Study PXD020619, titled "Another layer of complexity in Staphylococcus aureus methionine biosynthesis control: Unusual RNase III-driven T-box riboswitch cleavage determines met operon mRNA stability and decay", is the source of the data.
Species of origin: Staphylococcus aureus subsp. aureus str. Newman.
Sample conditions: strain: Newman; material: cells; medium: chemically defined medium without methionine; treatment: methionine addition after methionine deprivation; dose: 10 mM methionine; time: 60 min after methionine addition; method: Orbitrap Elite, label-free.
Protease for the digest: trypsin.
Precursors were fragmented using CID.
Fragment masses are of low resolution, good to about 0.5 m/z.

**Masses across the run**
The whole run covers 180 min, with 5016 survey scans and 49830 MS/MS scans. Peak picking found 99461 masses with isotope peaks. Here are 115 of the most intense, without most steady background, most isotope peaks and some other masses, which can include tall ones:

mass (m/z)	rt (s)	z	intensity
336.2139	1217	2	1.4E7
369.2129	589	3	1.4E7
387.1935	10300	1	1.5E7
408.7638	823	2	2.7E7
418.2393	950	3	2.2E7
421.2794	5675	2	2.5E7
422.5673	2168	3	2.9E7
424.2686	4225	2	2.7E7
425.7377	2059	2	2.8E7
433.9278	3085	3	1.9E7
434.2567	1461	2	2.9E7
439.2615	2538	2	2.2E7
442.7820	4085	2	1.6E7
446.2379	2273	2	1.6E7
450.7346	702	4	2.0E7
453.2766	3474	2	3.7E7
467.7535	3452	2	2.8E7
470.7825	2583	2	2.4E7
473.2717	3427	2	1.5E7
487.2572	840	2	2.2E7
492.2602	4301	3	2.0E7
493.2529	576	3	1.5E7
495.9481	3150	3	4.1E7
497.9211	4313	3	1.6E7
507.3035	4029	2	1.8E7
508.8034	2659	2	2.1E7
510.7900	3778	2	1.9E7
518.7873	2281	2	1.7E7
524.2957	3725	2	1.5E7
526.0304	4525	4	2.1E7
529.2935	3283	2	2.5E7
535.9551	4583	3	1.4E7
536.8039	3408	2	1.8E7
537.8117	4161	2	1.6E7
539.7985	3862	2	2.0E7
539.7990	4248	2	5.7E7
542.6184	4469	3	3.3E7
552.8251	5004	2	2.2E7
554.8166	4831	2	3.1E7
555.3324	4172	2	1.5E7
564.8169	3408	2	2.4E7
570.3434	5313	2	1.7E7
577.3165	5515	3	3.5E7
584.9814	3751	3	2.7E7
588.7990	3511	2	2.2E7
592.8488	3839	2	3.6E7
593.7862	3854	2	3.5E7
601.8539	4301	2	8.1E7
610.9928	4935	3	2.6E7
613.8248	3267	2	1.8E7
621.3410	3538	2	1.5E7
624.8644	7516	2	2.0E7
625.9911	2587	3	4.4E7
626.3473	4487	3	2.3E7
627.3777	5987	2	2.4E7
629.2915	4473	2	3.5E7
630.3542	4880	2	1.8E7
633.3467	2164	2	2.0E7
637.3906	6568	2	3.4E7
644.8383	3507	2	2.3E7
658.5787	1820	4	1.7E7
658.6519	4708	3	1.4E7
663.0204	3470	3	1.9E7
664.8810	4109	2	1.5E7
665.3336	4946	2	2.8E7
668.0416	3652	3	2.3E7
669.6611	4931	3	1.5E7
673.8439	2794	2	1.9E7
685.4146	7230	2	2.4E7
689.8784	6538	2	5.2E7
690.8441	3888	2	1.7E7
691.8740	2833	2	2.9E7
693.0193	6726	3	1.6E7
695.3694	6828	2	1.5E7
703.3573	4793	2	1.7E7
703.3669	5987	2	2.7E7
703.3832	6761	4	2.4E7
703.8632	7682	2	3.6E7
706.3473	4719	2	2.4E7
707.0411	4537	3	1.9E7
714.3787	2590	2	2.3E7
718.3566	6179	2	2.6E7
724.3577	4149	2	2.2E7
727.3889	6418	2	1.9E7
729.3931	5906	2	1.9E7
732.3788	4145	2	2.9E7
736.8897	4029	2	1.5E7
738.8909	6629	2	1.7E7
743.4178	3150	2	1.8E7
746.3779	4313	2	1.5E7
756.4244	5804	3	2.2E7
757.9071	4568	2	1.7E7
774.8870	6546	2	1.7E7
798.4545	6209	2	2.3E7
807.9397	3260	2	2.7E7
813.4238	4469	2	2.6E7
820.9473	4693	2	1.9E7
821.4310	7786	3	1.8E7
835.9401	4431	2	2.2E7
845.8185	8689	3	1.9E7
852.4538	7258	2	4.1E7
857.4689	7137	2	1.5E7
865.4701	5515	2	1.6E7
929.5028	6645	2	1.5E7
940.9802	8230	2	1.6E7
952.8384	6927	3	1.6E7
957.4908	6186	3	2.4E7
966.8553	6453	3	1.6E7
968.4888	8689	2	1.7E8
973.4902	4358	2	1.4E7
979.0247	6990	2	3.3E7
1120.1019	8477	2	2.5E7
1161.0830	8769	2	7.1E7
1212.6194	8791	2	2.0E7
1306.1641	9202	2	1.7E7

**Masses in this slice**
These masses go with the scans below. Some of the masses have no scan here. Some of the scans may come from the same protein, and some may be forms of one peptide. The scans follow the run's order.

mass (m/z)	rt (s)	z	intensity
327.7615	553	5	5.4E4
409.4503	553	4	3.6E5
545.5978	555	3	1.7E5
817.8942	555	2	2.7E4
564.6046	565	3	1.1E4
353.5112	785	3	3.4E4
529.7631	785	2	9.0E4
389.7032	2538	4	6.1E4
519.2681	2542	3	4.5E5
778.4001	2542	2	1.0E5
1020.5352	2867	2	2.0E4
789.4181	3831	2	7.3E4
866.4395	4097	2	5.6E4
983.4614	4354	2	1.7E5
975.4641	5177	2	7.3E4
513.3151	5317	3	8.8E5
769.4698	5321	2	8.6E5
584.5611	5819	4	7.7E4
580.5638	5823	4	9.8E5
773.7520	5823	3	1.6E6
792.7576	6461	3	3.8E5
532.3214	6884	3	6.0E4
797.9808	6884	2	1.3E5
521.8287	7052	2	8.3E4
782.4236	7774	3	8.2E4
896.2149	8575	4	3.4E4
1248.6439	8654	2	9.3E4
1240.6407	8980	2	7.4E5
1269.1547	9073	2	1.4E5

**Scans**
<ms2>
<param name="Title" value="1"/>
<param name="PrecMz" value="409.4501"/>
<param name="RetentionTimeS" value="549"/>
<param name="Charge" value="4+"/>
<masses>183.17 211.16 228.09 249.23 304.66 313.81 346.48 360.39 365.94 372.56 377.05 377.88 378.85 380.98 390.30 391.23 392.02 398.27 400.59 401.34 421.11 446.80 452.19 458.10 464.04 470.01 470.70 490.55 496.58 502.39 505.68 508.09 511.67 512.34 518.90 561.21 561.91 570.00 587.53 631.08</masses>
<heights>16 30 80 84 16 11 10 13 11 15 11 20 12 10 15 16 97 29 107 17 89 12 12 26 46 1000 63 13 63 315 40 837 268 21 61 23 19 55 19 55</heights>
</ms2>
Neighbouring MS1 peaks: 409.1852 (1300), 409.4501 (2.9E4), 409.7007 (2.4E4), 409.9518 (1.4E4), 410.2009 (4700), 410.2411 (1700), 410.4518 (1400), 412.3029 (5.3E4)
Candidate sequences: {"LNFSHGSHEEHKGR": 0.99}
Annotated peaks: 211.16 = b_2-NH3; 228.09 = b_2; 249.23 = y_4^2; 392.02 = y_10^3; 421.11 = y_11^3; 470.01 = y_12^3; 508.09 = y_13^3; 518.90 = y_9^2; 570.00 = b_10^2; 631.08 = y_11^2

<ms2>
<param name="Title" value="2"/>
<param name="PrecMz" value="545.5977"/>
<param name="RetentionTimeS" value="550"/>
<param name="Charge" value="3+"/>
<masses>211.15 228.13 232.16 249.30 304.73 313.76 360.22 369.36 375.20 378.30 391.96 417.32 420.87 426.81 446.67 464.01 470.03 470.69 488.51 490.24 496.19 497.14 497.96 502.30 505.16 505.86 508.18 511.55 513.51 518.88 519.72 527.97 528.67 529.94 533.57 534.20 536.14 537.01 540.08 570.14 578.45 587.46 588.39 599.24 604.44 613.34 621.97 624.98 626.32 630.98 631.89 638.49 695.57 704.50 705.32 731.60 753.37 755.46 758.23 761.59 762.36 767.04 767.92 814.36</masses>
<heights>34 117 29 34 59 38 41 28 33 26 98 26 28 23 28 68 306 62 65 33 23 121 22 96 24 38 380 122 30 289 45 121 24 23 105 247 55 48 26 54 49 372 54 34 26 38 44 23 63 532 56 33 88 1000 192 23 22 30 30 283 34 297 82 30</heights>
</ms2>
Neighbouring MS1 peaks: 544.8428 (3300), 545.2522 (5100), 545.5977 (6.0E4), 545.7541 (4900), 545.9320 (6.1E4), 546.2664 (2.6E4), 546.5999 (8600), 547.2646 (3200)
Same neutral mass as scan 1, in a different charge state and at about the same time. Recurring here: scan 1's b_2, y_9^2, y_10^3, y_11^2, y_12^3 and y_13^3.
Candidate sequences: {"LNFSHGSHEEHKGR": 0.99}
Annotated peaks: 228.13 = b_2; 232.16 = y_2; 360.22 = y_3; 375.20 = b_3; 391.96 = y_10^3; 470.03 = y_12^3; 497.14 = y_4; 497.96 = y_4 13C; 508.18 = y_13^3; 518.88 = y_9^2; 587.46 = y_10^2; 599.24 = b_5; 626.32 = y_5; 630.98 = y_11^2; 695.57 = y_12-H2O^2; 704.50 = y_12^2; 755.46 = y_6; 761.59 = y_13^2

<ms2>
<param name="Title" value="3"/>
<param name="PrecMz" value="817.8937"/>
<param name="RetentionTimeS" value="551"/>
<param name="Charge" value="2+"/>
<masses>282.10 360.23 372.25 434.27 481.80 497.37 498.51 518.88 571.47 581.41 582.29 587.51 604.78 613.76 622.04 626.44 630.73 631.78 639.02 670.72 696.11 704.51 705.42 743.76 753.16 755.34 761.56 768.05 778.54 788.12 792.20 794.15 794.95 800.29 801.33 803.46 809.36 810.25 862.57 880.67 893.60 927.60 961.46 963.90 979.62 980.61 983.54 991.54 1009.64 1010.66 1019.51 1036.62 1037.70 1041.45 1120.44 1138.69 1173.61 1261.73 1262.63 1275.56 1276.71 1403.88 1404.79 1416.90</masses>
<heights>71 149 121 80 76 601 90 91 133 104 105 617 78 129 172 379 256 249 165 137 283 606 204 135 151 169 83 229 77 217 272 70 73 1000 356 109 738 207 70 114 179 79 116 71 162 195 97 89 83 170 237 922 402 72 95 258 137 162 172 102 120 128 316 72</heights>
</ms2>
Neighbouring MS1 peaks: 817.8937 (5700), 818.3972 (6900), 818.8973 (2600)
Same neutral mass as scan 2, in a different charge state and at about the same time. The peaks in common include that scan's y_3, y_4, y_5, y_6, y_9^2, y_10^2, y_12^2 and y_13^2.
Candidate sequences: {"LNFSHGSHEEHKGR": 0.99}
Annotated peaks: 360.23 = y_3; 434.27 = a_4; 497.37 = y_4; 498.51 = y_4 13C; 518.88 = y_9^2; 571.47 = a_5; 581.41 = b_5-H2O; 582.29 = b_5-NH3; 587.51 = y_10^2; 626.44 = y_5; 704.51 = y_12^2; 755.34 = y_6; 761.56 = y_13^2; 809.36 = p-H2O^2; 862.57 = b_8-H2O; 880.67 = b_8; 961.46 = y_8-H2O; 979.62 = y_8; 991.54 = b_9-H2O; 1009.64 = b_9; 1019.51 = y_9-NH3; 1036.62 = y_9; 1037.70 = y_9 13C; 1120.44 = b_10-H2O; 1138.69 = b_10; 1173.61 = y_10; 1275.56 = b_11; 1403.88 = b_12

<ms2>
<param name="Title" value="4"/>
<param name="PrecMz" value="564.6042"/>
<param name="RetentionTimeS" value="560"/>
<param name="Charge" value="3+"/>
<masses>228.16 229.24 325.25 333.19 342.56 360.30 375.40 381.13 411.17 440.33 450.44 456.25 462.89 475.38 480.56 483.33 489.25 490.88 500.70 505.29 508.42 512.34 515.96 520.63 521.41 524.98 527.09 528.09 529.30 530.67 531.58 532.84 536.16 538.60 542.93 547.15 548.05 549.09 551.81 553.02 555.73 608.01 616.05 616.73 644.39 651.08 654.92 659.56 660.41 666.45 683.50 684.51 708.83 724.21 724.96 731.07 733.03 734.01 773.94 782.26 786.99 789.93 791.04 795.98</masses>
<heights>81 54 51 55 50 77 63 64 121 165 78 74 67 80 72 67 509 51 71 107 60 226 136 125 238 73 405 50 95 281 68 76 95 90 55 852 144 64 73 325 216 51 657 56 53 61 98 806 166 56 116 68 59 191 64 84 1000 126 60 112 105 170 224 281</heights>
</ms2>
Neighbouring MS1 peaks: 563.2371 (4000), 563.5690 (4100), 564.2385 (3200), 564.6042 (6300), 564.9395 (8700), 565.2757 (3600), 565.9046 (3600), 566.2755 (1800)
Compared with scan 3, this peptide measures about 57.02 Da heavier. The peaks in common include that scan's y_3. Shifted by that mass, divided by the ion's charge: scan 3's y_5 to 683.50, y_9^2 to 547.15, y_10^2 to 616.05, y_12^2 to 733.03, y_13^2 to 789.93.
Candidate sequences: {"LNFSHGSHEEH(+57.02)KGR": 0.50, "LNFSHGSHEE(+57.02)HKGR": 0.10, "LNFSHGSHEEHK(+57.02)GR": 0.10}
Annotated peaks for the leading candidate: 228.16 = b_2; 360.30 = y_3; 411.17 = y_10^3; 475.38 = y_7^2; 489.25 = y_12^3; 505.29 = b_9^2; 527.09 = y_13^3; 547.15 = y_9^2; 616.05 = y_10^2; 659.56 = y_11^2; 683.50 = y_5; 684.51 = y_5 13C; 731.07 = b_12^2; 733.03 = y_12^2; 789.93 = y_13^2

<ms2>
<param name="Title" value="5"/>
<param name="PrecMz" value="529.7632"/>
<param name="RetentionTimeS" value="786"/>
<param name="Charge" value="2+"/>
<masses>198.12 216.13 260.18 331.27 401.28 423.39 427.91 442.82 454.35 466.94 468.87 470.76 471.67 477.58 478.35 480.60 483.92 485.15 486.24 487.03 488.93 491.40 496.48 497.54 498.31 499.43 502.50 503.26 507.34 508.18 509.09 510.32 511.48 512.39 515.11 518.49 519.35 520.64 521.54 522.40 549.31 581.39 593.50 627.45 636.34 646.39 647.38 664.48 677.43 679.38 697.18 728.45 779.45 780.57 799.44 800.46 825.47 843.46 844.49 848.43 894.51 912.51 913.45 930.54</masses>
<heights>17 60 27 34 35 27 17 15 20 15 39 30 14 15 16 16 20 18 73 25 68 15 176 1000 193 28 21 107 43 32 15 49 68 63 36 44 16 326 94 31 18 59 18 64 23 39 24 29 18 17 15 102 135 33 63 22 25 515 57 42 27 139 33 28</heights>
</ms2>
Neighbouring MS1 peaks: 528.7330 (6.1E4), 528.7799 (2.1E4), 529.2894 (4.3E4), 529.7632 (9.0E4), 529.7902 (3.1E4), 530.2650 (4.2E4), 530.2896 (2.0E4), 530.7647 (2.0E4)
Candidate sequences: {"SKDM(+15.99)ASYLK": 0.99}
Annotated peaks: 216.13 = b_2; 260.18 = y_2; 331.27 = b_3; 423.39 = y_3; 510.32 = y_4; 520.64 = p-H2O^2; 549.31 = b_5; 581.39 = y_5; 636.34 = b_6; 728.45 = y_6; 799.44 = b_7; 800.46 = b_7 13C; 825.47 = y_7-H2O; 843.46 = y_7; 844.49 = y_7 13C; 894.51 = b_8-H2O; 912.51 = b_8; 913.45 = b_8 13C

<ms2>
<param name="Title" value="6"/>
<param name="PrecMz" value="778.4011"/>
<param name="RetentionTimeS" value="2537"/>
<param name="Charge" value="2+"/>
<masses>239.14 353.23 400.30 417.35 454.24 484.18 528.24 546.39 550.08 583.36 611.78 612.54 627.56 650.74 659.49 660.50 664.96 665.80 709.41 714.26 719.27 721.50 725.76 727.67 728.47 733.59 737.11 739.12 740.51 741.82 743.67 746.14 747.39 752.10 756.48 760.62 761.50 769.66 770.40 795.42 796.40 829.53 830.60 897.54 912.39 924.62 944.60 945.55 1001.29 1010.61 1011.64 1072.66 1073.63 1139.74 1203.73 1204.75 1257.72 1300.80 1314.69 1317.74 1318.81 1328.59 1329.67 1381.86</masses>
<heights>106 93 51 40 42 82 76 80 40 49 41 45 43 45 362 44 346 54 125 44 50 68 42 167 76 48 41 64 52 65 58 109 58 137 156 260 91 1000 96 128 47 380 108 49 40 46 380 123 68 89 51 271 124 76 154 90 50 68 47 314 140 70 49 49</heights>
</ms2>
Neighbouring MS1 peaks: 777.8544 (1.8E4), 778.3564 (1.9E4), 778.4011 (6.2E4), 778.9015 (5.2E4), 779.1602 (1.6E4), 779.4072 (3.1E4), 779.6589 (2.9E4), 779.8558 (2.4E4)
Candidate sequences: {"THNMKDGIIELER": 0.99}
Annotated peaks: 239.14 = b_2; 353.23 = b_3; 400.30 = y_3-NH3; 417.35 = y_3; 484.18 = b_4; 546.39 = y_4; 659.49 = y_5; 660.50 = y_5 13C; 709.41 = b_6-H2O; 756.48 = a_7; 769.66 = p-H2O^2; 829.53 = y_7; 830.60 = y_7 13C; 897.54 = b_8; 944.60 = y_8; 945.55 = y_8 13C; 1010.61 = b_9; 1011.64 = b_9 13C; 1072.66 = y_9; 1073.63 = y_9 13C; 1139.74 = b_10; 1203.73 = y_10; 1204.75 = y_10 13C; 1300.80 = y_11-NH3; 1317.74 = y_11; 1318.81 = y_11 13C; 1381.86 = b_12

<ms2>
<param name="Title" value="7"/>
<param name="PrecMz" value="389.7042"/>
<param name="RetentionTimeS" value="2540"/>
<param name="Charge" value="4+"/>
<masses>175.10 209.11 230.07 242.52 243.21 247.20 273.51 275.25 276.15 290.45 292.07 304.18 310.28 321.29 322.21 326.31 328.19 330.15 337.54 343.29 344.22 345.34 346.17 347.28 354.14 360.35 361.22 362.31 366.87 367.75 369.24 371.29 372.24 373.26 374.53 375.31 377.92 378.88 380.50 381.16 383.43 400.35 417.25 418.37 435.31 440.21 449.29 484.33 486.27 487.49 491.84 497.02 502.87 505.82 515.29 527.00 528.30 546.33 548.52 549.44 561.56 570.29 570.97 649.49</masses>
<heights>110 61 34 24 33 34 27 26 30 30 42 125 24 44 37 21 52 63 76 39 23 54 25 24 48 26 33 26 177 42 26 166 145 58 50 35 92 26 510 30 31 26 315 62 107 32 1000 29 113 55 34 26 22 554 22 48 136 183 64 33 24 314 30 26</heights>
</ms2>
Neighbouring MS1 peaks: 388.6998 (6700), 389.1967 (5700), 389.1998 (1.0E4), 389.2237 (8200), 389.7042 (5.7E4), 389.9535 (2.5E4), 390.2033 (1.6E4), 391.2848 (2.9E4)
Same neutral mass as scan 6, at another charge and at about the same time. Shared peaks include that scan's b_4, y_3 and y_4.
Candidate sequences: {"THNMKDGIIELER": 0.99}
Annotated peaks: 175.10 = y_1; 304.18 = y_2; 377.92 = y_6-H2O^2; 380.50 = b_10^3; 417.25 = y_3; 418.37 = y_3 13C; 449.29 = b_8^2; 484.33 = b_4; 505.82 = b_9^2; 546.33 = y_4; 570.29 = b_10^2

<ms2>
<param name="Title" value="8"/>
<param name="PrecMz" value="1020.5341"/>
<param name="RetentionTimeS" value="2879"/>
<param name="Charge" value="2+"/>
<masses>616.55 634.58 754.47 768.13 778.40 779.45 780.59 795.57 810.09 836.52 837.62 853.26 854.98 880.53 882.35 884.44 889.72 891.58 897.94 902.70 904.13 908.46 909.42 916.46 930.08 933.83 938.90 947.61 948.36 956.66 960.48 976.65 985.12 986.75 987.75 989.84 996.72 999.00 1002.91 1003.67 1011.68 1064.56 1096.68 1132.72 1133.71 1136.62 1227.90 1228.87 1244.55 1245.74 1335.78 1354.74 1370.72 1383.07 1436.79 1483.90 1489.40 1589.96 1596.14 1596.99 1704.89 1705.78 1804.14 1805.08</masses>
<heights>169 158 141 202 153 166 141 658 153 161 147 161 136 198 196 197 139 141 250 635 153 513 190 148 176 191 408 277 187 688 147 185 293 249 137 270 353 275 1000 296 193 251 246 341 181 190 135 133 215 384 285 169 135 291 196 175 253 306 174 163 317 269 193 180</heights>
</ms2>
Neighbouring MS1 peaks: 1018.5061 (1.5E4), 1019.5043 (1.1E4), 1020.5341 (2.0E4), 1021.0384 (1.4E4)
Candidate sequences: {"HVVDTNEISTKEEIQAVK": 0.99}
Annotated peaks: 778.40 = b_7-NH3; 795.57 = b_7 or y_14^2; 853.26 = y_15^2; 880.53 = a_8; 891.58 = b_8-NH3; 902.70 = y_16^2; 908.46 = b_8; 909.42 = b_8 13C; 1011.68 = p-H2O^2; 1096.68 = b_10; 1132.72 = y_10; 1133.71 = y_10 13C; 1245.74 = y_11; 1335.78 = b_12-H2O; 1589.96 = y_14; 1704.89 = y_15; 1705.78 = y_15 13C; 1804.14 = y_16; 1805.08 = y_16 13C

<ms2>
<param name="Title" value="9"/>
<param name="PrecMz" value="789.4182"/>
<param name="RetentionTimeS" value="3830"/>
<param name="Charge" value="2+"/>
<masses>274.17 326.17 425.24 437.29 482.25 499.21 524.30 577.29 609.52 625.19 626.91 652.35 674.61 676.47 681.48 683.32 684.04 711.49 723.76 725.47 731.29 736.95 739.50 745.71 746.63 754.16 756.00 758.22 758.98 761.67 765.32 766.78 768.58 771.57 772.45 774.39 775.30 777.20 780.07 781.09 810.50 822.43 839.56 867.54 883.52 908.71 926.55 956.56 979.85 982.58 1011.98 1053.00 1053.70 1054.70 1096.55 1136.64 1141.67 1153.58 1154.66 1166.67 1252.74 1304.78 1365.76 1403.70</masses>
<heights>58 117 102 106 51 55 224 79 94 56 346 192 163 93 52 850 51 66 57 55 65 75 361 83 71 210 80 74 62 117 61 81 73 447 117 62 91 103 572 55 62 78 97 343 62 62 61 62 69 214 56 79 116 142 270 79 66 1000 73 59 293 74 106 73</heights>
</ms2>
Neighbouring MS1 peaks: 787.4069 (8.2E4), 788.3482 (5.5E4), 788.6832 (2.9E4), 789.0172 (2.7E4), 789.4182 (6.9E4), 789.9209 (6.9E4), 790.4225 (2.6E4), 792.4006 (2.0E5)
Candidate sequences: {"VILVGNDGASQSYVR": 0.99}
Annotated peaks: 274.17 = y_2; 326.17 = b_3; 425.24 = b_4 or y_8-H2O^2; 437.29 = y_3; 524.30 = y_4; 577.29 = y_11^2; 626.91 = y_12^2; 652.35 = y_5; 674.61 = y_13-H2O^2; 683.32 = y_13^2; 711.49 = b_7; 739.50 = y_6; 768.58 = b_8; 780.07 = p-H2O^2; 810.50 = y_7; 822.43 = b_9-NH3; 839.56 = b_9; 867.54 = y_8; 926.55 = b_10; 982.58 = y_9; 1054.70 = b_11; 1096.55 = y_10; 1136.64 = y_11-NH3; 1141.67 = b_12; 1153.58 = y_11; 1154.66 = y_11 13C; 1252.74 = y_12; 1304.78 = b_13; 1365.76 = y_13; 1403.70 = b_14

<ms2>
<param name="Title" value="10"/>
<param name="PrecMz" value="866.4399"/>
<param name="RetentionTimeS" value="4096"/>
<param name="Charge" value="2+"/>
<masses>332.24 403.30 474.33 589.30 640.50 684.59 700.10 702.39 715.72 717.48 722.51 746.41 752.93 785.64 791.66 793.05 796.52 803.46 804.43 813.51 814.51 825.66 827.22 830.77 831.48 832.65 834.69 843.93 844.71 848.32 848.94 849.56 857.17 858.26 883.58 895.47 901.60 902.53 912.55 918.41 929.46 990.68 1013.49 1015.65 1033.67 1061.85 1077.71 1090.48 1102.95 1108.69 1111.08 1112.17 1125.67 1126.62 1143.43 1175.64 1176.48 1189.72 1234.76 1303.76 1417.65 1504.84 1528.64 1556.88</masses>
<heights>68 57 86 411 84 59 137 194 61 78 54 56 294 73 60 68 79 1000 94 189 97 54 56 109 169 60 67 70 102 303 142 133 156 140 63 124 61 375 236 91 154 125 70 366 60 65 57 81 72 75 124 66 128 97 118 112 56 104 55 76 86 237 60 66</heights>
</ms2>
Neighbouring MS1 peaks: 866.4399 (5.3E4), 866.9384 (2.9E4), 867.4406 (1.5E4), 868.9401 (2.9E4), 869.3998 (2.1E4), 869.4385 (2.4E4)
Candidate sequences: {"NINNNM(+15.99)LVTIDAAQGK": 0.99}
Annotated peaks: 332.24 = y_3; 403.30 = y_4; 474.33 = y_5; 589.30 = y_6; 702.39 = y_7; 717.48 = b_6; 752.93 = y_14^2; 803.46 = y_8; 804.43 = y_8 13C; 813.51 = b_7-NH3; 814.51 = b_7-NH3 13C; 902.53 = y_9; 912.55 = b_8-NH3; 929.46 = b_8; 1013.49 = b_9-NH3; 1015.65 = y_10; 1125.67 = b_10-H2O; 1504.84 = y_14; 1528.64 = b_14

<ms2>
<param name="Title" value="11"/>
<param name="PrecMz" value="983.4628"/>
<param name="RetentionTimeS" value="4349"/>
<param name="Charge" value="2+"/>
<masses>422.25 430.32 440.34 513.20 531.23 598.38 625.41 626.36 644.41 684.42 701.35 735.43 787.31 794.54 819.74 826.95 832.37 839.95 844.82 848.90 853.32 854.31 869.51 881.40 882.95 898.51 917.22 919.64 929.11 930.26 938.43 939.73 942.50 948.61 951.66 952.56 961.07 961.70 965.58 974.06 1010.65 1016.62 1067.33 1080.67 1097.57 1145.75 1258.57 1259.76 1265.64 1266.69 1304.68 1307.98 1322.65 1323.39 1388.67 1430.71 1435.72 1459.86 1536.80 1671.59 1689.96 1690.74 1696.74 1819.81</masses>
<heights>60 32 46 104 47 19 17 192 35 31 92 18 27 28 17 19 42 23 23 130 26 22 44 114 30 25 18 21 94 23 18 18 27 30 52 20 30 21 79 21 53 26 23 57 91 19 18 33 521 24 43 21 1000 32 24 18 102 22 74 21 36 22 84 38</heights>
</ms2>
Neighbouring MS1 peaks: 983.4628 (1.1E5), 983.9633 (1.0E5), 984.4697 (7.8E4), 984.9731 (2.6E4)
Candidate sequences: {"(+57.02)-IVC(+57.02)TIGPASESEEM(+15.99)IEK": 0.80}
Annotated peaks: 430.32 = b_3; 513.20 = b_4-H2O; 531.23 = b_4; 626.36 = b_5-H2O; 644.41 = b_5; 701.35 = b_6; 794.54 = y_6; 848.90 = y_15^2; 869.51 = b_8; 881.40 = y_7; 898.51 = y_16^2; 938.43 = b_9-H2O; 1010.65 = y_8; 1097.57 = y_9; 1265.64 = y_11; 1266.69 = y_11 13C; 1304.68 = y_12-H2O; 1322.65 = y_12; 1430.71 = b_13; 1435.72 = y_13; 1536.80 = y_14; 1696.74 = y_15; 1819.81 = b_16

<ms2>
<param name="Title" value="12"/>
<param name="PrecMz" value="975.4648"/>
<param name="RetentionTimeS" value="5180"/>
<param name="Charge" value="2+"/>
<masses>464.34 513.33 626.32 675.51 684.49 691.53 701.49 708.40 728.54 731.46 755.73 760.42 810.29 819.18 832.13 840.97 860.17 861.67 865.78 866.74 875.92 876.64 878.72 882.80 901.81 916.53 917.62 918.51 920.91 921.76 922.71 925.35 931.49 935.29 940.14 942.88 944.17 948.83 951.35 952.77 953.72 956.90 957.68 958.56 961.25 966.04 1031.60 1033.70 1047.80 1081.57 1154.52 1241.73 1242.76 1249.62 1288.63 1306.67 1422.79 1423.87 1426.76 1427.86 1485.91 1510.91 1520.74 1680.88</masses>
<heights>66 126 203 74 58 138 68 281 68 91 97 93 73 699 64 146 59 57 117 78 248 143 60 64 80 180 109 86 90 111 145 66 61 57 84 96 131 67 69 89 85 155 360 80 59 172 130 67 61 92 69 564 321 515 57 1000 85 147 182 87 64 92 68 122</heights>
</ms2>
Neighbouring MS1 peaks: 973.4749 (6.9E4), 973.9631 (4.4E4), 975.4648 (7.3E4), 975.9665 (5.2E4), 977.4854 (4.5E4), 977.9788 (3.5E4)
Candidate sequences: {"(+57.02)-IVC(+57.02)TIGPASESEEMIEK": 0.30}
Annotated peaks: 513.33 = b_4-H2O; 626.32 = b_5-H2O; 684.49 = b_6-NH3; 701.49 = b_6; 760.42 = y_6-H2O; 832.13 = y_15-H2O^2; 840.97 = y_15^2; 1081.57 = y_9; 1154.52 = b_11-H2O; 1249.62 = y_11; 1288.63 = y_12-H2O; 1306.67 = y_12; 1520.74 = y_14; 1680.88 = y_15

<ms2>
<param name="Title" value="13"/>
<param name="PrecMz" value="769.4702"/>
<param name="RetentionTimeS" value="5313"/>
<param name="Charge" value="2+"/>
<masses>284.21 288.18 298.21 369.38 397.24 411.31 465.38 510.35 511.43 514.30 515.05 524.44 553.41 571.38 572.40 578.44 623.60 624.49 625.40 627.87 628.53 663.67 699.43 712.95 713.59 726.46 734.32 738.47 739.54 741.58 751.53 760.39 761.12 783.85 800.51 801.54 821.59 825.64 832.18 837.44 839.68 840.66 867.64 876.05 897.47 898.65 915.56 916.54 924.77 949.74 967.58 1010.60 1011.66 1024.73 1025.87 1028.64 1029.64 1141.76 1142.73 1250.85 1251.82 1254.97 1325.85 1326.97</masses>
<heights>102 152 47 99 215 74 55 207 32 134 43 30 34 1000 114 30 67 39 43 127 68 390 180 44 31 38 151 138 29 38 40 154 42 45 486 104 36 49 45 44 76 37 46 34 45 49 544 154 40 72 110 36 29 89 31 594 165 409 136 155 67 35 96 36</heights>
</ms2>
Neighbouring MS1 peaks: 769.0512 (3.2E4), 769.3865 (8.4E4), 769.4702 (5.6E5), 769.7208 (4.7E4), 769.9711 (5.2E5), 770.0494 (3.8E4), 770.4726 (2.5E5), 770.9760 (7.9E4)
Candidate sequences: {"IVAILLDTKGPEIR": 0.99}
Annotated peaks: 284.21 = b_3; 288.18 = y_2; 369.38 = a_4; 397.24 = b_4; 510.35 = b_5; 511.43 = b_5 13C; 514.30 = y_4; 553.41 = y_5-H2O; 571.38 = y_5; 572.40 = y_5 13C; 623.60 = b_6; 627.87 = y_11^2; 663.67 = y_12^2; 699.43 = y_6; 712.95 = y_13^2; 738.47 = b_7; 739.54 = b_7 13C; 760.39 = p-H2O^2; 800.51 = y_7; 801.54 = y_7 13C; 821.59 = b_8-H2O; 839.68 = b_8; 840.66 = b_8 13C; 897.47 = y_8-H2O; 915.56 = y_8; 916.54 = y_8 13C; 949.74 = b_9-H2O; 967.58 = b_9; 1010.60 = y_9-H2O; 1024.73 = b_10; 1025.87 = b_10 13C; 1028.64 = y_9; 1029.64 = y_9 13C; 1141.76 = y_10; 1142.73 = y_10 13C; 1250.85 = b_12; 1251.82 = b_12 13C; 1325.85 = y_12; 1326.97 = y_12 13C

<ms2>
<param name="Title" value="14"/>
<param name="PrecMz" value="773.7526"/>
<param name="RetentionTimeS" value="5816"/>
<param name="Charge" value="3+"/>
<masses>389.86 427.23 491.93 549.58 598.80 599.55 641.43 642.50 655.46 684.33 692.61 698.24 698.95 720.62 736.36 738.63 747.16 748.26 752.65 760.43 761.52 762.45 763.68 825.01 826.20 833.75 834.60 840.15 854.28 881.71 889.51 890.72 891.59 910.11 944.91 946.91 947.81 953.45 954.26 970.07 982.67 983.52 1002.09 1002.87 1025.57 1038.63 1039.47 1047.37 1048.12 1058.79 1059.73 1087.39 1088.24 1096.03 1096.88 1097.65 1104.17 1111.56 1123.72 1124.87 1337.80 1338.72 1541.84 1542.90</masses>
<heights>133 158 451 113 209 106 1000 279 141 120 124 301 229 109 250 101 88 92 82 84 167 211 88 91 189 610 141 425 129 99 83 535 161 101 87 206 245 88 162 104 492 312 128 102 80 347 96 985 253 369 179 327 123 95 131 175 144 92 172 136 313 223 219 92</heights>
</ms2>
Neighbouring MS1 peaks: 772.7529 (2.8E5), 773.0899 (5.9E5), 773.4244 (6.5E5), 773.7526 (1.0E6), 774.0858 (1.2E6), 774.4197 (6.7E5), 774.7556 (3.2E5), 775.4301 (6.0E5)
Candidate sequences: {"ILEAINPEKDVDGFHPINIGK": 0.99}
Annotated peaks: 389.86 = y_7^2; 427.23 = b_4; 491.93 = y_9^2; 549.58 = y_10^2; 598.80 = y_11^2; 641.43 = y_6; 642.50 = y_6 13C; 698.24 = b_13^2; 720.62 = y_13^2; 736.36 = y_20^3; 760.43 = y_7-H2O; 761.52 = y_7-NH3; 762.45 = b_14-H2O^2; 833.75 = y_15^2; 840.15 = b_15^2; 881.71 = y_16-H2O^2; 890.72 = y_16^2; 944.91 = b_17^2; 946.91 = y_17^2; 982.67 = y_9 or y_18^2; 1002.09 = b_18^2; 1047.37 = y_19^2; 1058.79 = b_19^2; 1087.39 = b_20^2; 1097.65 = y_10; 1123.72 = b_10; 1124.87 = b_10 13C; 1337.80 = b_12; 1338.72 = b_12 13C; 1541.84 = b_14; 1542.90 = b_14 13C

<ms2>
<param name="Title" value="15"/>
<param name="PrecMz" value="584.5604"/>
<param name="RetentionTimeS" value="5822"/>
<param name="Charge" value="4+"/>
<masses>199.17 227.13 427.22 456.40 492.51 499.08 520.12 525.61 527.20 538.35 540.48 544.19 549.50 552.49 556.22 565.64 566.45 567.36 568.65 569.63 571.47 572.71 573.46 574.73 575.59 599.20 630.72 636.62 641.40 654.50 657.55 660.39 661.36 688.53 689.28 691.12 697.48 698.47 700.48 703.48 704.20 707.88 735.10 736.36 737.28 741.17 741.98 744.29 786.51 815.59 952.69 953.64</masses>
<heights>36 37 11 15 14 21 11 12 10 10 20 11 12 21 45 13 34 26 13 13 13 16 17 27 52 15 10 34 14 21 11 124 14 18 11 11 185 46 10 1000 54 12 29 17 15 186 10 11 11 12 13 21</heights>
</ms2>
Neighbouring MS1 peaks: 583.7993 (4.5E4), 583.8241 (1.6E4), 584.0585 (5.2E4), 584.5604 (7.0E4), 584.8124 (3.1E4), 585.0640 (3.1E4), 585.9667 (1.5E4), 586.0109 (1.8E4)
Candidate sequences: {"ILEAINP(+15.99)EKDVDGFHPINIGK": 0.45, "ILEAINPEKDVDGFH(+15.99)PINIGK": 0.10, "ILEAINPEKDVDGFHP(+15.99)INIGK": 0.10}
Annotated peaks for the leading candidate: 199.17 = a_2; 227.13 = b_2; 540.48 = b_5; 654.50 = b_6; 703.48 = y_19^3

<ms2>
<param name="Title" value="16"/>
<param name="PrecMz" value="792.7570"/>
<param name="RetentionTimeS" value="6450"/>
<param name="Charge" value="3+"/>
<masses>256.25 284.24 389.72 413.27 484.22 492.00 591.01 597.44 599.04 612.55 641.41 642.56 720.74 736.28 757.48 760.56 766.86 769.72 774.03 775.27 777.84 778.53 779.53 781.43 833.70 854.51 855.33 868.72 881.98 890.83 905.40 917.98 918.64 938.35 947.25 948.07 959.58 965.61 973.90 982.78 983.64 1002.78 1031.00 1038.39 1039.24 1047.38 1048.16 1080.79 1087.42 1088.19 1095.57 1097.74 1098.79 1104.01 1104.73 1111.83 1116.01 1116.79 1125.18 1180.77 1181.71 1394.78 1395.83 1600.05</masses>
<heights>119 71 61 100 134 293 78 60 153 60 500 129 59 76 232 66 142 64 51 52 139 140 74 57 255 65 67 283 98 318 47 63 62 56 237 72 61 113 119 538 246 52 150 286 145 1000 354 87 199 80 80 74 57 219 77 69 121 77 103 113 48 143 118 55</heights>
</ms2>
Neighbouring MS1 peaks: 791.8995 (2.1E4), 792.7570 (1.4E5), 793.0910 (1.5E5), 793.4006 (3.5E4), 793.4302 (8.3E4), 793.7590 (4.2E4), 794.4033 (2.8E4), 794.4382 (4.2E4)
Compared with scan 14, this peptide measures about 57.01 Da heavier. Shared peaks include that scan's y_10, y_11^2, y_13^2, y_15^2, y_16^2, y_17^2, y_19^2 and y_20^3. Shifted by that mass, divided by the ion's charge: that scan's b_4 to 484.22, b_10 to 1180.77, b_12 to 1394.78, b_15^2 to 868.72, b_18^2 to 1031.00.
Candidate sequences: {"(+57.02)-ILEAINPEKDVDGFHPINIGK": 0.85}
Annotated peaks: 256.25 = a_2; 284.24 = b_2; 389.72 = y_7^2; 413.27 = b_3; 484.22 = b_4; 492.00 = y_9^2; 591.01 = b_10^2; 597.44 = b_5; 599.04 = y_11^2; 641.41 = y_6; 642.56 = y_6 13C; 720.74 = y_13^2; 736.28 = y_20^3; 760.56 = y_7-H2O; 778.53 = y_7; 779.53 = y_7 13C; 833.70 = y_15^2; 868.72 = b_15^2; 890.83 = y_16^2; 947.25 = y_17^2; 965.61 = y_9-NH3; 973.90 = b_17^2 or y_18-H2O^2; 982.78 = y_18^2; 1031.00 = b_18^2; 1047.38 = y_19^2; 1087.42 = b_19^2; 1097.74 = y_10; 1098.79 = y_10 13C; 1104.01 = y_20^2; 1116.01 = b_20^2; 1180.77 = b_10; 1181.71 = b_10 13C; 1394.78 = b_12; 1395.83 = b_12 13C

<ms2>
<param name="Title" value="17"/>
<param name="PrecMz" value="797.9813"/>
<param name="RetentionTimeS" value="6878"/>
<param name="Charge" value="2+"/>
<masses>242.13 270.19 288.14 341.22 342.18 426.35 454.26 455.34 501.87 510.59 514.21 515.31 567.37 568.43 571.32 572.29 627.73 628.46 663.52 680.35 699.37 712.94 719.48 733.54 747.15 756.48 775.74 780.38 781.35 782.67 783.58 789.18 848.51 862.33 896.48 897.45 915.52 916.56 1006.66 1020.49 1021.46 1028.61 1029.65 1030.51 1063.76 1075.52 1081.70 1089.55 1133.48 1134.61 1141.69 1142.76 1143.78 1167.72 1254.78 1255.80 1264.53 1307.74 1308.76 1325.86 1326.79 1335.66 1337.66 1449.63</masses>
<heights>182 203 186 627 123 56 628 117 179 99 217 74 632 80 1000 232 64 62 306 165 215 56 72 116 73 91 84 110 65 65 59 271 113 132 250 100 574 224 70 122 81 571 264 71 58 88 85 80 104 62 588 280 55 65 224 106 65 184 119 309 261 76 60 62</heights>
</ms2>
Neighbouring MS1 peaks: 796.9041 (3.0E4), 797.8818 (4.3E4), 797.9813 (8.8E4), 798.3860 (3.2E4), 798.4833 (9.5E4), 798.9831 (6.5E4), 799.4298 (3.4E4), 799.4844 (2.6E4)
Relative to scan 13, this peptide measures about 57.02 Da heavier. The peaks in common include that scan's y_6, y_8, y_9, y_10, y_11^2, y_12, y_12^2 and y_13^2. Moved by the same mass: scan 13's b_3 to 341.22, b_4 to 454.26, b_5 to 567.37, b_6 to 680.35, b_8 to 896.48.
Candidate sequences: {"(+57.02)-IVAILLDTKGPEIR": 0.90}
Annotated peaks: 242.13 = a_2; 270.19 = b_2; 288.14 = y_2; 341.22 = b_3; 426.35 = a_4; 454.26 = b_4; 455.34 = b_4 13C; 514.21 = y_4; 515.31 = y_4 13C; 567.37 = b_5; 568.43 = b_5 13C; 571.32 = y_5; 572.29 = y_5 13C; 627.73 = y_11^2; 663.52 = y_12^2; 680.35 = b_6; 699.37 = y_6; 712.94 = y_13^2; 789.18 = p-H2O^2; 896.48 = b_8; 915.52 = y_8; 916.56 = y_8 13C; 1006.66 = b_9-H2O; 1028.61 = y_9; 1029.65 = y_9 13C; 1063.76 = b_10-H2O; 1081.70 = b_10; 1141.69 = y_10; 1142.76 = y_10 13C; 1254.78 = y_11; 1255.80 = y_11 13C; 1307.74 = b_12; 1325.86 = y_12; 1326.79 = y_12 13C

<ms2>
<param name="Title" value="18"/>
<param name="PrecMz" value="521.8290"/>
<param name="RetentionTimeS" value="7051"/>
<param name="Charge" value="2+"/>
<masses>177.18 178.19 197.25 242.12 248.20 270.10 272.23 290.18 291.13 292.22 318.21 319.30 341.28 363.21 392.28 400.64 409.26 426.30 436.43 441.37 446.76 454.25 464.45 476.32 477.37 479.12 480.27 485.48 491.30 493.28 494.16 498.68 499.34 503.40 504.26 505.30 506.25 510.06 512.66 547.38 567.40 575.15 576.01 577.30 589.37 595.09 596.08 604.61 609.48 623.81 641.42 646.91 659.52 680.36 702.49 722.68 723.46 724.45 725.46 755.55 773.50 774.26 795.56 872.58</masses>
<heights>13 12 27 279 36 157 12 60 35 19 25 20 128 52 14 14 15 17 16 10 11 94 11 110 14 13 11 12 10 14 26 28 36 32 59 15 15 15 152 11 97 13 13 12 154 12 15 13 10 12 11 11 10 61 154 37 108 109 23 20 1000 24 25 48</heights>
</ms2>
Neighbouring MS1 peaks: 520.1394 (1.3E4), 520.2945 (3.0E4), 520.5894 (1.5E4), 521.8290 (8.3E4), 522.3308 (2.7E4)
Against scan 17, the neutral mass is about 552.30 Da lighter. Recurring here: scan 17's b_2, b_3, b_4, b_5 and b_6. Moved by the same mass: that scan's y_8 to 363.21 (y_3 here), y_9 to 476.32 (y_4 here), y_10 to 589.37 (y_5 here), y_11 to 702.49 (y_6 here), y_12 to 773.50 (y_7 here).
Candidate sequences: {"(+57.02)-IVAILLDTK": 0.85}
Annotated peaks: 242.12 = a_2; 248.20 = y_2; 270.10 = b_2; 341.28 = b_3; 363.21 = y_3; 454.25 = b_4; 476.32 = y_4; 477.37 = y_4 13C; 512.66 = p-H2O^2; 567.40 = b_5; 589.37 = y_5; 680.36 = b_6; 702.49 = y_6; 773.50 = y_7; 795.56 = b_7; 872.58 = y_8

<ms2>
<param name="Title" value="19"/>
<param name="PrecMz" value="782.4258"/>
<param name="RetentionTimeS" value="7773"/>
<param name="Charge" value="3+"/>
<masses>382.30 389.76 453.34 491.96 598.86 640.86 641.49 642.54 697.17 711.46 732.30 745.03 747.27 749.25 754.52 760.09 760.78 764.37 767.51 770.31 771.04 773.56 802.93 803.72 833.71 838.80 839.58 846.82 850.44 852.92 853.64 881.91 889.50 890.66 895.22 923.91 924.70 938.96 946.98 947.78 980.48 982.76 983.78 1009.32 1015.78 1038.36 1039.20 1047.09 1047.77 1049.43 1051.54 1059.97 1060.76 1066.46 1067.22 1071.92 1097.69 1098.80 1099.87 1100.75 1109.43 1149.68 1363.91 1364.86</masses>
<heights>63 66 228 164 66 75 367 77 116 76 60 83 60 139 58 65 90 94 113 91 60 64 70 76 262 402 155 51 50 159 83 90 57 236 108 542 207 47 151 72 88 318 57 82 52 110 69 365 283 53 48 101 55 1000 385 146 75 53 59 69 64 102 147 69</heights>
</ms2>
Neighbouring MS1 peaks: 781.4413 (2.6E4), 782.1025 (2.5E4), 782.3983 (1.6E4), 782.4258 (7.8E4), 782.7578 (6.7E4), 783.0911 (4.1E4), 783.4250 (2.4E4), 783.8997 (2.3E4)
Against scan 14, the neutral mass is about 26.02 Da heavier. Shared peaks include that scan's y_6, y_9^2, y_10, y_11^2, y_15^2, y_16^2, y_17^2 and y_19^2. Shifted by that mass, divided by the ion's charge: that scan's b_4 to 453.34, b_10 to 1149.68, b_12 to 1363.91, b_15^2 to 852.92, b_19^2 to 1071.92.
Candidate sequences: {"(+26.02)-ILEAINPEKDVDGFHPINIGK": 0.80}
Annotated peaks: 382.30 = b_3; 453.34 = b_4; 491.96 = y_9^2; 598.86 = y_11^2; 641.49 = y_6; 642.54 = y_6 13C; 833.71 = y_15^2; 852.92 = b_15^2; 889.50 = b_8-NH3; 890.66 = y_16^2; 946.98 = y_17^2; 982.76 = y_18^2 or y_9; 1047.09 = y_19^2; 1071.92 = b_19^2; 1097.69 = y_10; 1098.80 = y_10 13C; 1149.68 = b_10; 1363.91 = b_12; 1364.86 = b_12 13C

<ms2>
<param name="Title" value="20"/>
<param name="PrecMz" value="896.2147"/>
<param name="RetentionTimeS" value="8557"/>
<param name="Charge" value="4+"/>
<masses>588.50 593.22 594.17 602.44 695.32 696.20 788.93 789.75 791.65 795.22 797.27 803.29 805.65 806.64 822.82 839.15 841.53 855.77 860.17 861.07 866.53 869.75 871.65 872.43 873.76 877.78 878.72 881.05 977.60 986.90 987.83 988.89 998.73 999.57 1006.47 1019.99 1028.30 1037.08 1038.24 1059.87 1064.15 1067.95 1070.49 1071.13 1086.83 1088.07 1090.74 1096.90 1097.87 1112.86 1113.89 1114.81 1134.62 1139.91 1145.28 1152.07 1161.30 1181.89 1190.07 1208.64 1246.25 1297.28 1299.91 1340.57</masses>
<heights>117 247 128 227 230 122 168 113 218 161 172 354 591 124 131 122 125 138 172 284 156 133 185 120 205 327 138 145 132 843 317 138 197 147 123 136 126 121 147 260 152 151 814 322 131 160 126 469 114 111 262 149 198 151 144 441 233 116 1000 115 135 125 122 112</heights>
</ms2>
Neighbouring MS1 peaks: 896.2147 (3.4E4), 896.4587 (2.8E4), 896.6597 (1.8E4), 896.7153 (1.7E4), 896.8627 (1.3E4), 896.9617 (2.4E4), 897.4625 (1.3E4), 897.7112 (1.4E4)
Candidate sequences: {"KDGTSIHYSTLGEGYPIVLIHTVLDNYSVFNK via the M+1 peak": 0.45, "KDGTSIHYSTLGEGYPIVLIHTVLDN(+0.98)YSVFNK": 0.30, "KDGTSIHYSTLGEGYPIVLIHTVLDNYSVFN(+0.98)K": 0.20}
Annotated peaks for the leading candidate: 602.44 = b_6; 805.65 = b_15^2; 871.65 = y_7; 986.90 = y_17^2; 1090.74 = b_10; 1096.90 = y_19^2; 1152.07 = y_31^3; 1161.30 = y_20^2; 1190.07 = y_21^2; 1246.25 = y_22^2; 1299.91 = y_11; 1340.57 = y_24^2

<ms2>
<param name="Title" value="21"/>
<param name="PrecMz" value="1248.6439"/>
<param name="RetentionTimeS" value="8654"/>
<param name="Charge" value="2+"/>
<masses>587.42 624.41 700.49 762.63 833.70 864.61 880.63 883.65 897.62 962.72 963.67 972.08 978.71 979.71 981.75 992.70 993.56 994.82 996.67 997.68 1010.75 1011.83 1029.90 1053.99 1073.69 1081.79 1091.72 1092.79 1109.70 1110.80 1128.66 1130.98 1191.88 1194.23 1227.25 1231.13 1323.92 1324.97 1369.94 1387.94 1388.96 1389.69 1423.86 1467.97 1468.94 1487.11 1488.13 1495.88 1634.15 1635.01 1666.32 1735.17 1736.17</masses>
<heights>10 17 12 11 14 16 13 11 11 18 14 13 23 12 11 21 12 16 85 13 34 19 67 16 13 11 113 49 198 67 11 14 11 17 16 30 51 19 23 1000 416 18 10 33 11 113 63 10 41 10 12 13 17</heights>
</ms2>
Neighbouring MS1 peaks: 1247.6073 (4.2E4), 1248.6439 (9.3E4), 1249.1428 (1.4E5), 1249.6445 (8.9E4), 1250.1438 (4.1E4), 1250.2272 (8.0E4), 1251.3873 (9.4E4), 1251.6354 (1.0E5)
Candidate sequences: {"LYIDEQTFVPC(+57.02)TPLGIM(+15.99)EILK": 0.99}
Annotated peaks: 992.70 = b_8-H2O; 993.56 = b_8-H2O 13C; 996.67 = y_17^2; 1010.75 = b_8; 1029.90 = y_9; 1091.72 = b_9-H2O; 1109.70 = b_9; 1369.94 = y_12-H2O; 1387.94 = y_12; 1388.96 = y_12 13C; 1467.97 = b_12; 1487.11 = y_13; 1488.13 = y_13 13C; 1634.15 = y_14; 1635.01 = y_14 13C

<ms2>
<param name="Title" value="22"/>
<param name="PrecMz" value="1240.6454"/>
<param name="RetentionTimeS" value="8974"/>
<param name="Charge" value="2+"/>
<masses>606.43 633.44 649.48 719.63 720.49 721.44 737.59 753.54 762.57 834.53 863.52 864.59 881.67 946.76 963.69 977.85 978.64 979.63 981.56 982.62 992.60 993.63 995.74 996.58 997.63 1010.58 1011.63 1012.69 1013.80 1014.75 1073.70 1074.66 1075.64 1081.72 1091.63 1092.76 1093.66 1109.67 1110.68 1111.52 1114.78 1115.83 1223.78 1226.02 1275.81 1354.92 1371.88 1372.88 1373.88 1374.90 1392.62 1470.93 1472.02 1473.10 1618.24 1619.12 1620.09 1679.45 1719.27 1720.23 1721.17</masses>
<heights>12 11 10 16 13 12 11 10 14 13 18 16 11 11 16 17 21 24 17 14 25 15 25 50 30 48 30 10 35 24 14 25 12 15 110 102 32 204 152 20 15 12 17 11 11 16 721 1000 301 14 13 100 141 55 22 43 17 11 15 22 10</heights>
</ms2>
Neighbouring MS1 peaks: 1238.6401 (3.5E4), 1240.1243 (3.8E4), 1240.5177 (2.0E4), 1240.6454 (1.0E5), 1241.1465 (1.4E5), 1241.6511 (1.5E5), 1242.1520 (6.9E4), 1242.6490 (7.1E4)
Relative to scan 21, this peptide measures about 16.00 Da lighter. Shared peaks include that scan's b_8 and b_9. Moved by the same mass: scan 21's y_9 to 1013.80, y_12 to 1371.88, y_13 to 1470.93.
Candidate sequences: {"LYIDEQTFVPC(+57.02)TPLGIMEILK": 0.90}
Annotated peaks: 979.63 = y_17-H2O^2; 992.60 = b_8-H2O; 995.74 = y_9-H2O; 996.58 = y_9-NH3; 997.63 = y_9-NH3 13C; 1010.58 = b_8; 1011.63 = b_8 13C; 1013.80 = y_9; 1014.75 = y_9 13C; 1091.63 = b_9-H2O; 1109.67 = b_9; 1110.68 = b_9 13C; 1371.88 = y_12; 1470.93 = y_13

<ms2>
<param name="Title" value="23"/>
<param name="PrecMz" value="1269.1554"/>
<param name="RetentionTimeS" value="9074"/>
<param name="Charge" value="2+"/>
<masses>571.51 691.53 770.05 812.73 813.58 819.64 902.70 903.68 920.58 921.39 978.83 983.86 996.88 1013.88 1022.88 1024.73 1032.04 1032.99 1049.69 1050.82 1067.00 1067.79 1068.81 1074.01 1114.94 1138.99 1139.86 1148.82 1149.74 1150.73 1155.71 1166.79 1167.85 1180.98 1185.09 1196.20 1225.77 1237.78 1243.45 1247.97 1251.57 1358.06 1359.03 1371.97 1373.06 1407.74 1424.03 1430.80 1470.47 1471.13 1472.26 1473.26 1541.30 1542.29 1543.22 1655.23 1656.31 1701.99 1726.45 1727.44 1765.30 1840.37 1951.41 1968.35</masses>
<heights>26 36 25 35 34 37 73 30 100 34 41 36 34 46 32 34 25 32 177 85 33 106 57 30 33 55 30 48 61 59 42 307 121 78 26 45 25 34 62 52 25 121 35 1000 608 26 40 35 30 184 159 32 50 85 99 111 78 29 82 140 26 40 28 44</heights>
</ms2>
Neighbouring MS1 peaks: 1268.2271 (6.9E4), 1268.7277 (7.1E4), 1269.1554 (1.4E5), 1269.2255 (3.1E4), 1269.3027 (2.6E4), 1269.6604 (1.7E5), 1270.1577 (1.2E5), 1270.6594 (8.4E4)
Candidate sequences: {"(+57.02)-LYIDEQTFVPC(+57.02)TPLGIMEILK": 0.30}
Annotated peaks: 691.53 = b_5; 819.64 = b_6; 902.70 = b_7-H2O; 920.58 = b_7; 921.39 = b_7 13C; 996.88 = y_9-NH3; 1013.88 = y_9; 1049.69 = b_8-H2O; 1067.79 = b_8; 1068.81 = b_8 13C; 1114.94 = y_10; 1148.82 = b_9-H2O; 1149.74 = b_9-NH3; 1166.79 = b_9; 1167.85 = b_9 13C; 1371.97 = y_12; 1373.06 = y_12 13C; 1424.03 = b_11; 1471.13 = y_13; 1472.26 = y_13 13C

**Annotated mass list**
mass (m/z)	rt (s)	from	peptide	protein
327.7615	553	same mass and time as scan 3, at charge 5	LNFSHGSHEEHKGR	pyk
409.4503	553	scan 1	LNFSHGSHEEHKGR	pyk
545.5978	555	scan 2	LNFSHGSHEEHKGR	pyk
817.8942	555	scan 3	LNFSHGSHEEHKGR	pyk
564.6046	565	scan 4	LNFSHGSHEEH(+57.02)KGR (uncertain)	pyk, if the peptide is right
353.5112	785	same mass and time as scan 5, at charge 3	SKDM(+15.99)ASYLK	folD
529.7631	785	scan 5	SKDM(+15.99)ASYLK	folD
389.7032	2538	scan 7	THNMKDGIIELER	pyk
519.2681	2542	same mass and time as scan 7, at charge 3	THNMKDGIIELER	pyk
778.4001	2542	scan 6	THNMKDGIIELER	pyk
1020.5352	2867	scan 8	HVVDTNEISTKEEIQAVK	Hydrolase (A0A0H3K7C3)
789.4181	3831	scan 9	VILVGNDGASQSYVR	folD
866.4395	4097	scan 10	NINNNM(+15.99)LVTIDAAQGK	a variant or close relative of pyk
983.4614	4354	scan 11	(+57.02)-IVC(+57.02)TIGPASESEEM(+15.99)IEK (uncertain)	pyk, if the peptide is right
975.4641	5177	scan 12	(+57.02)-IVC(+57.02)TIGPASESEEMIEK (only a guess)	pyk, if the peptide is right
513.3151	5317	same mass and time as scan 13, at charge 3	IVAILLDTKGPEIR	pyk
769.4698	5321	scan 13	IVAILLDTKGPEIR	pyk
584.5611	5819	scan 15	ILEAINP(+15.99)EKDVDGFHPINIGK (only a guess)	folD, if the peptide is right
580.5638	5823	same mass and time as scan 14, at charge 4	ILEAINPEKDVDGFHPINIGK	folD
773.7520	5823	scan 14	ILEAINPEKDVDGFHPINIGK	folD
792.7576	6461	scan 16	(+57.02)-ILEAINPEKDVDGFHPINIGK	folD
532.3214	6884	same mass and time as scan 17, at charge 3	(+57.02)-IVAILLDTKGPEIR	pyk
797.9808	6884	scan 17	(+57.02)-IVAILLDTKGPEIR	pyk
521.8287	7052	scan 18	(+57.02)-IVAILLDTK	pyk
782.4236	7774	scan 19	(+26.02)-ILEAINPEKDVDGFHPINIGK (uncertain)	folD, if the peptide is right
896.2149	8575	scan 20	KDGTSIHYSTLGEGYPIVLIHTVLDNYSVFNK via the M+1 peak (uncertain)	Hydrolase (A0A0H3K7C3)
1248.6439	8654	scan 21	LYIDEQTFVPC(+57.02)TPLGIM(+15.99)EILK	folD
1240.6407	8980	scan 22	LYIDEQTFVPC(+57.02)TPLGIMEILK	folD
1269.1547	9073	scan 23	(+57.02)-LYIDEQTFVPC(+57.02)TPLGIMEILK (only a guess)	folD, if the peptide is right

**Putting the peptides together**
- Scans 1, 2, 3, 6, 7, 10, 13, 17 and 18: 5 peptides of Pyruvate kinase (pyk, Q99TG5) or of its close relatives. Scans 4, 11 and 12 may belong here too.
- Scans 5, 9, 14, 16, 21 and 22: 4 peptides of Bifunctional protein FolD (folD, A6QFS2). These scans cover residues 37-51, 109-150 and 192-200 of its 286 residues. Scans 15, 19 and 23 may belong here too.
- Scans 8 and 20: 2 peptides of Hydrolase (NWMN_0584, A0A0H3K7C3). These scans cover residues 7-38 and 167-184 of its 266 residues.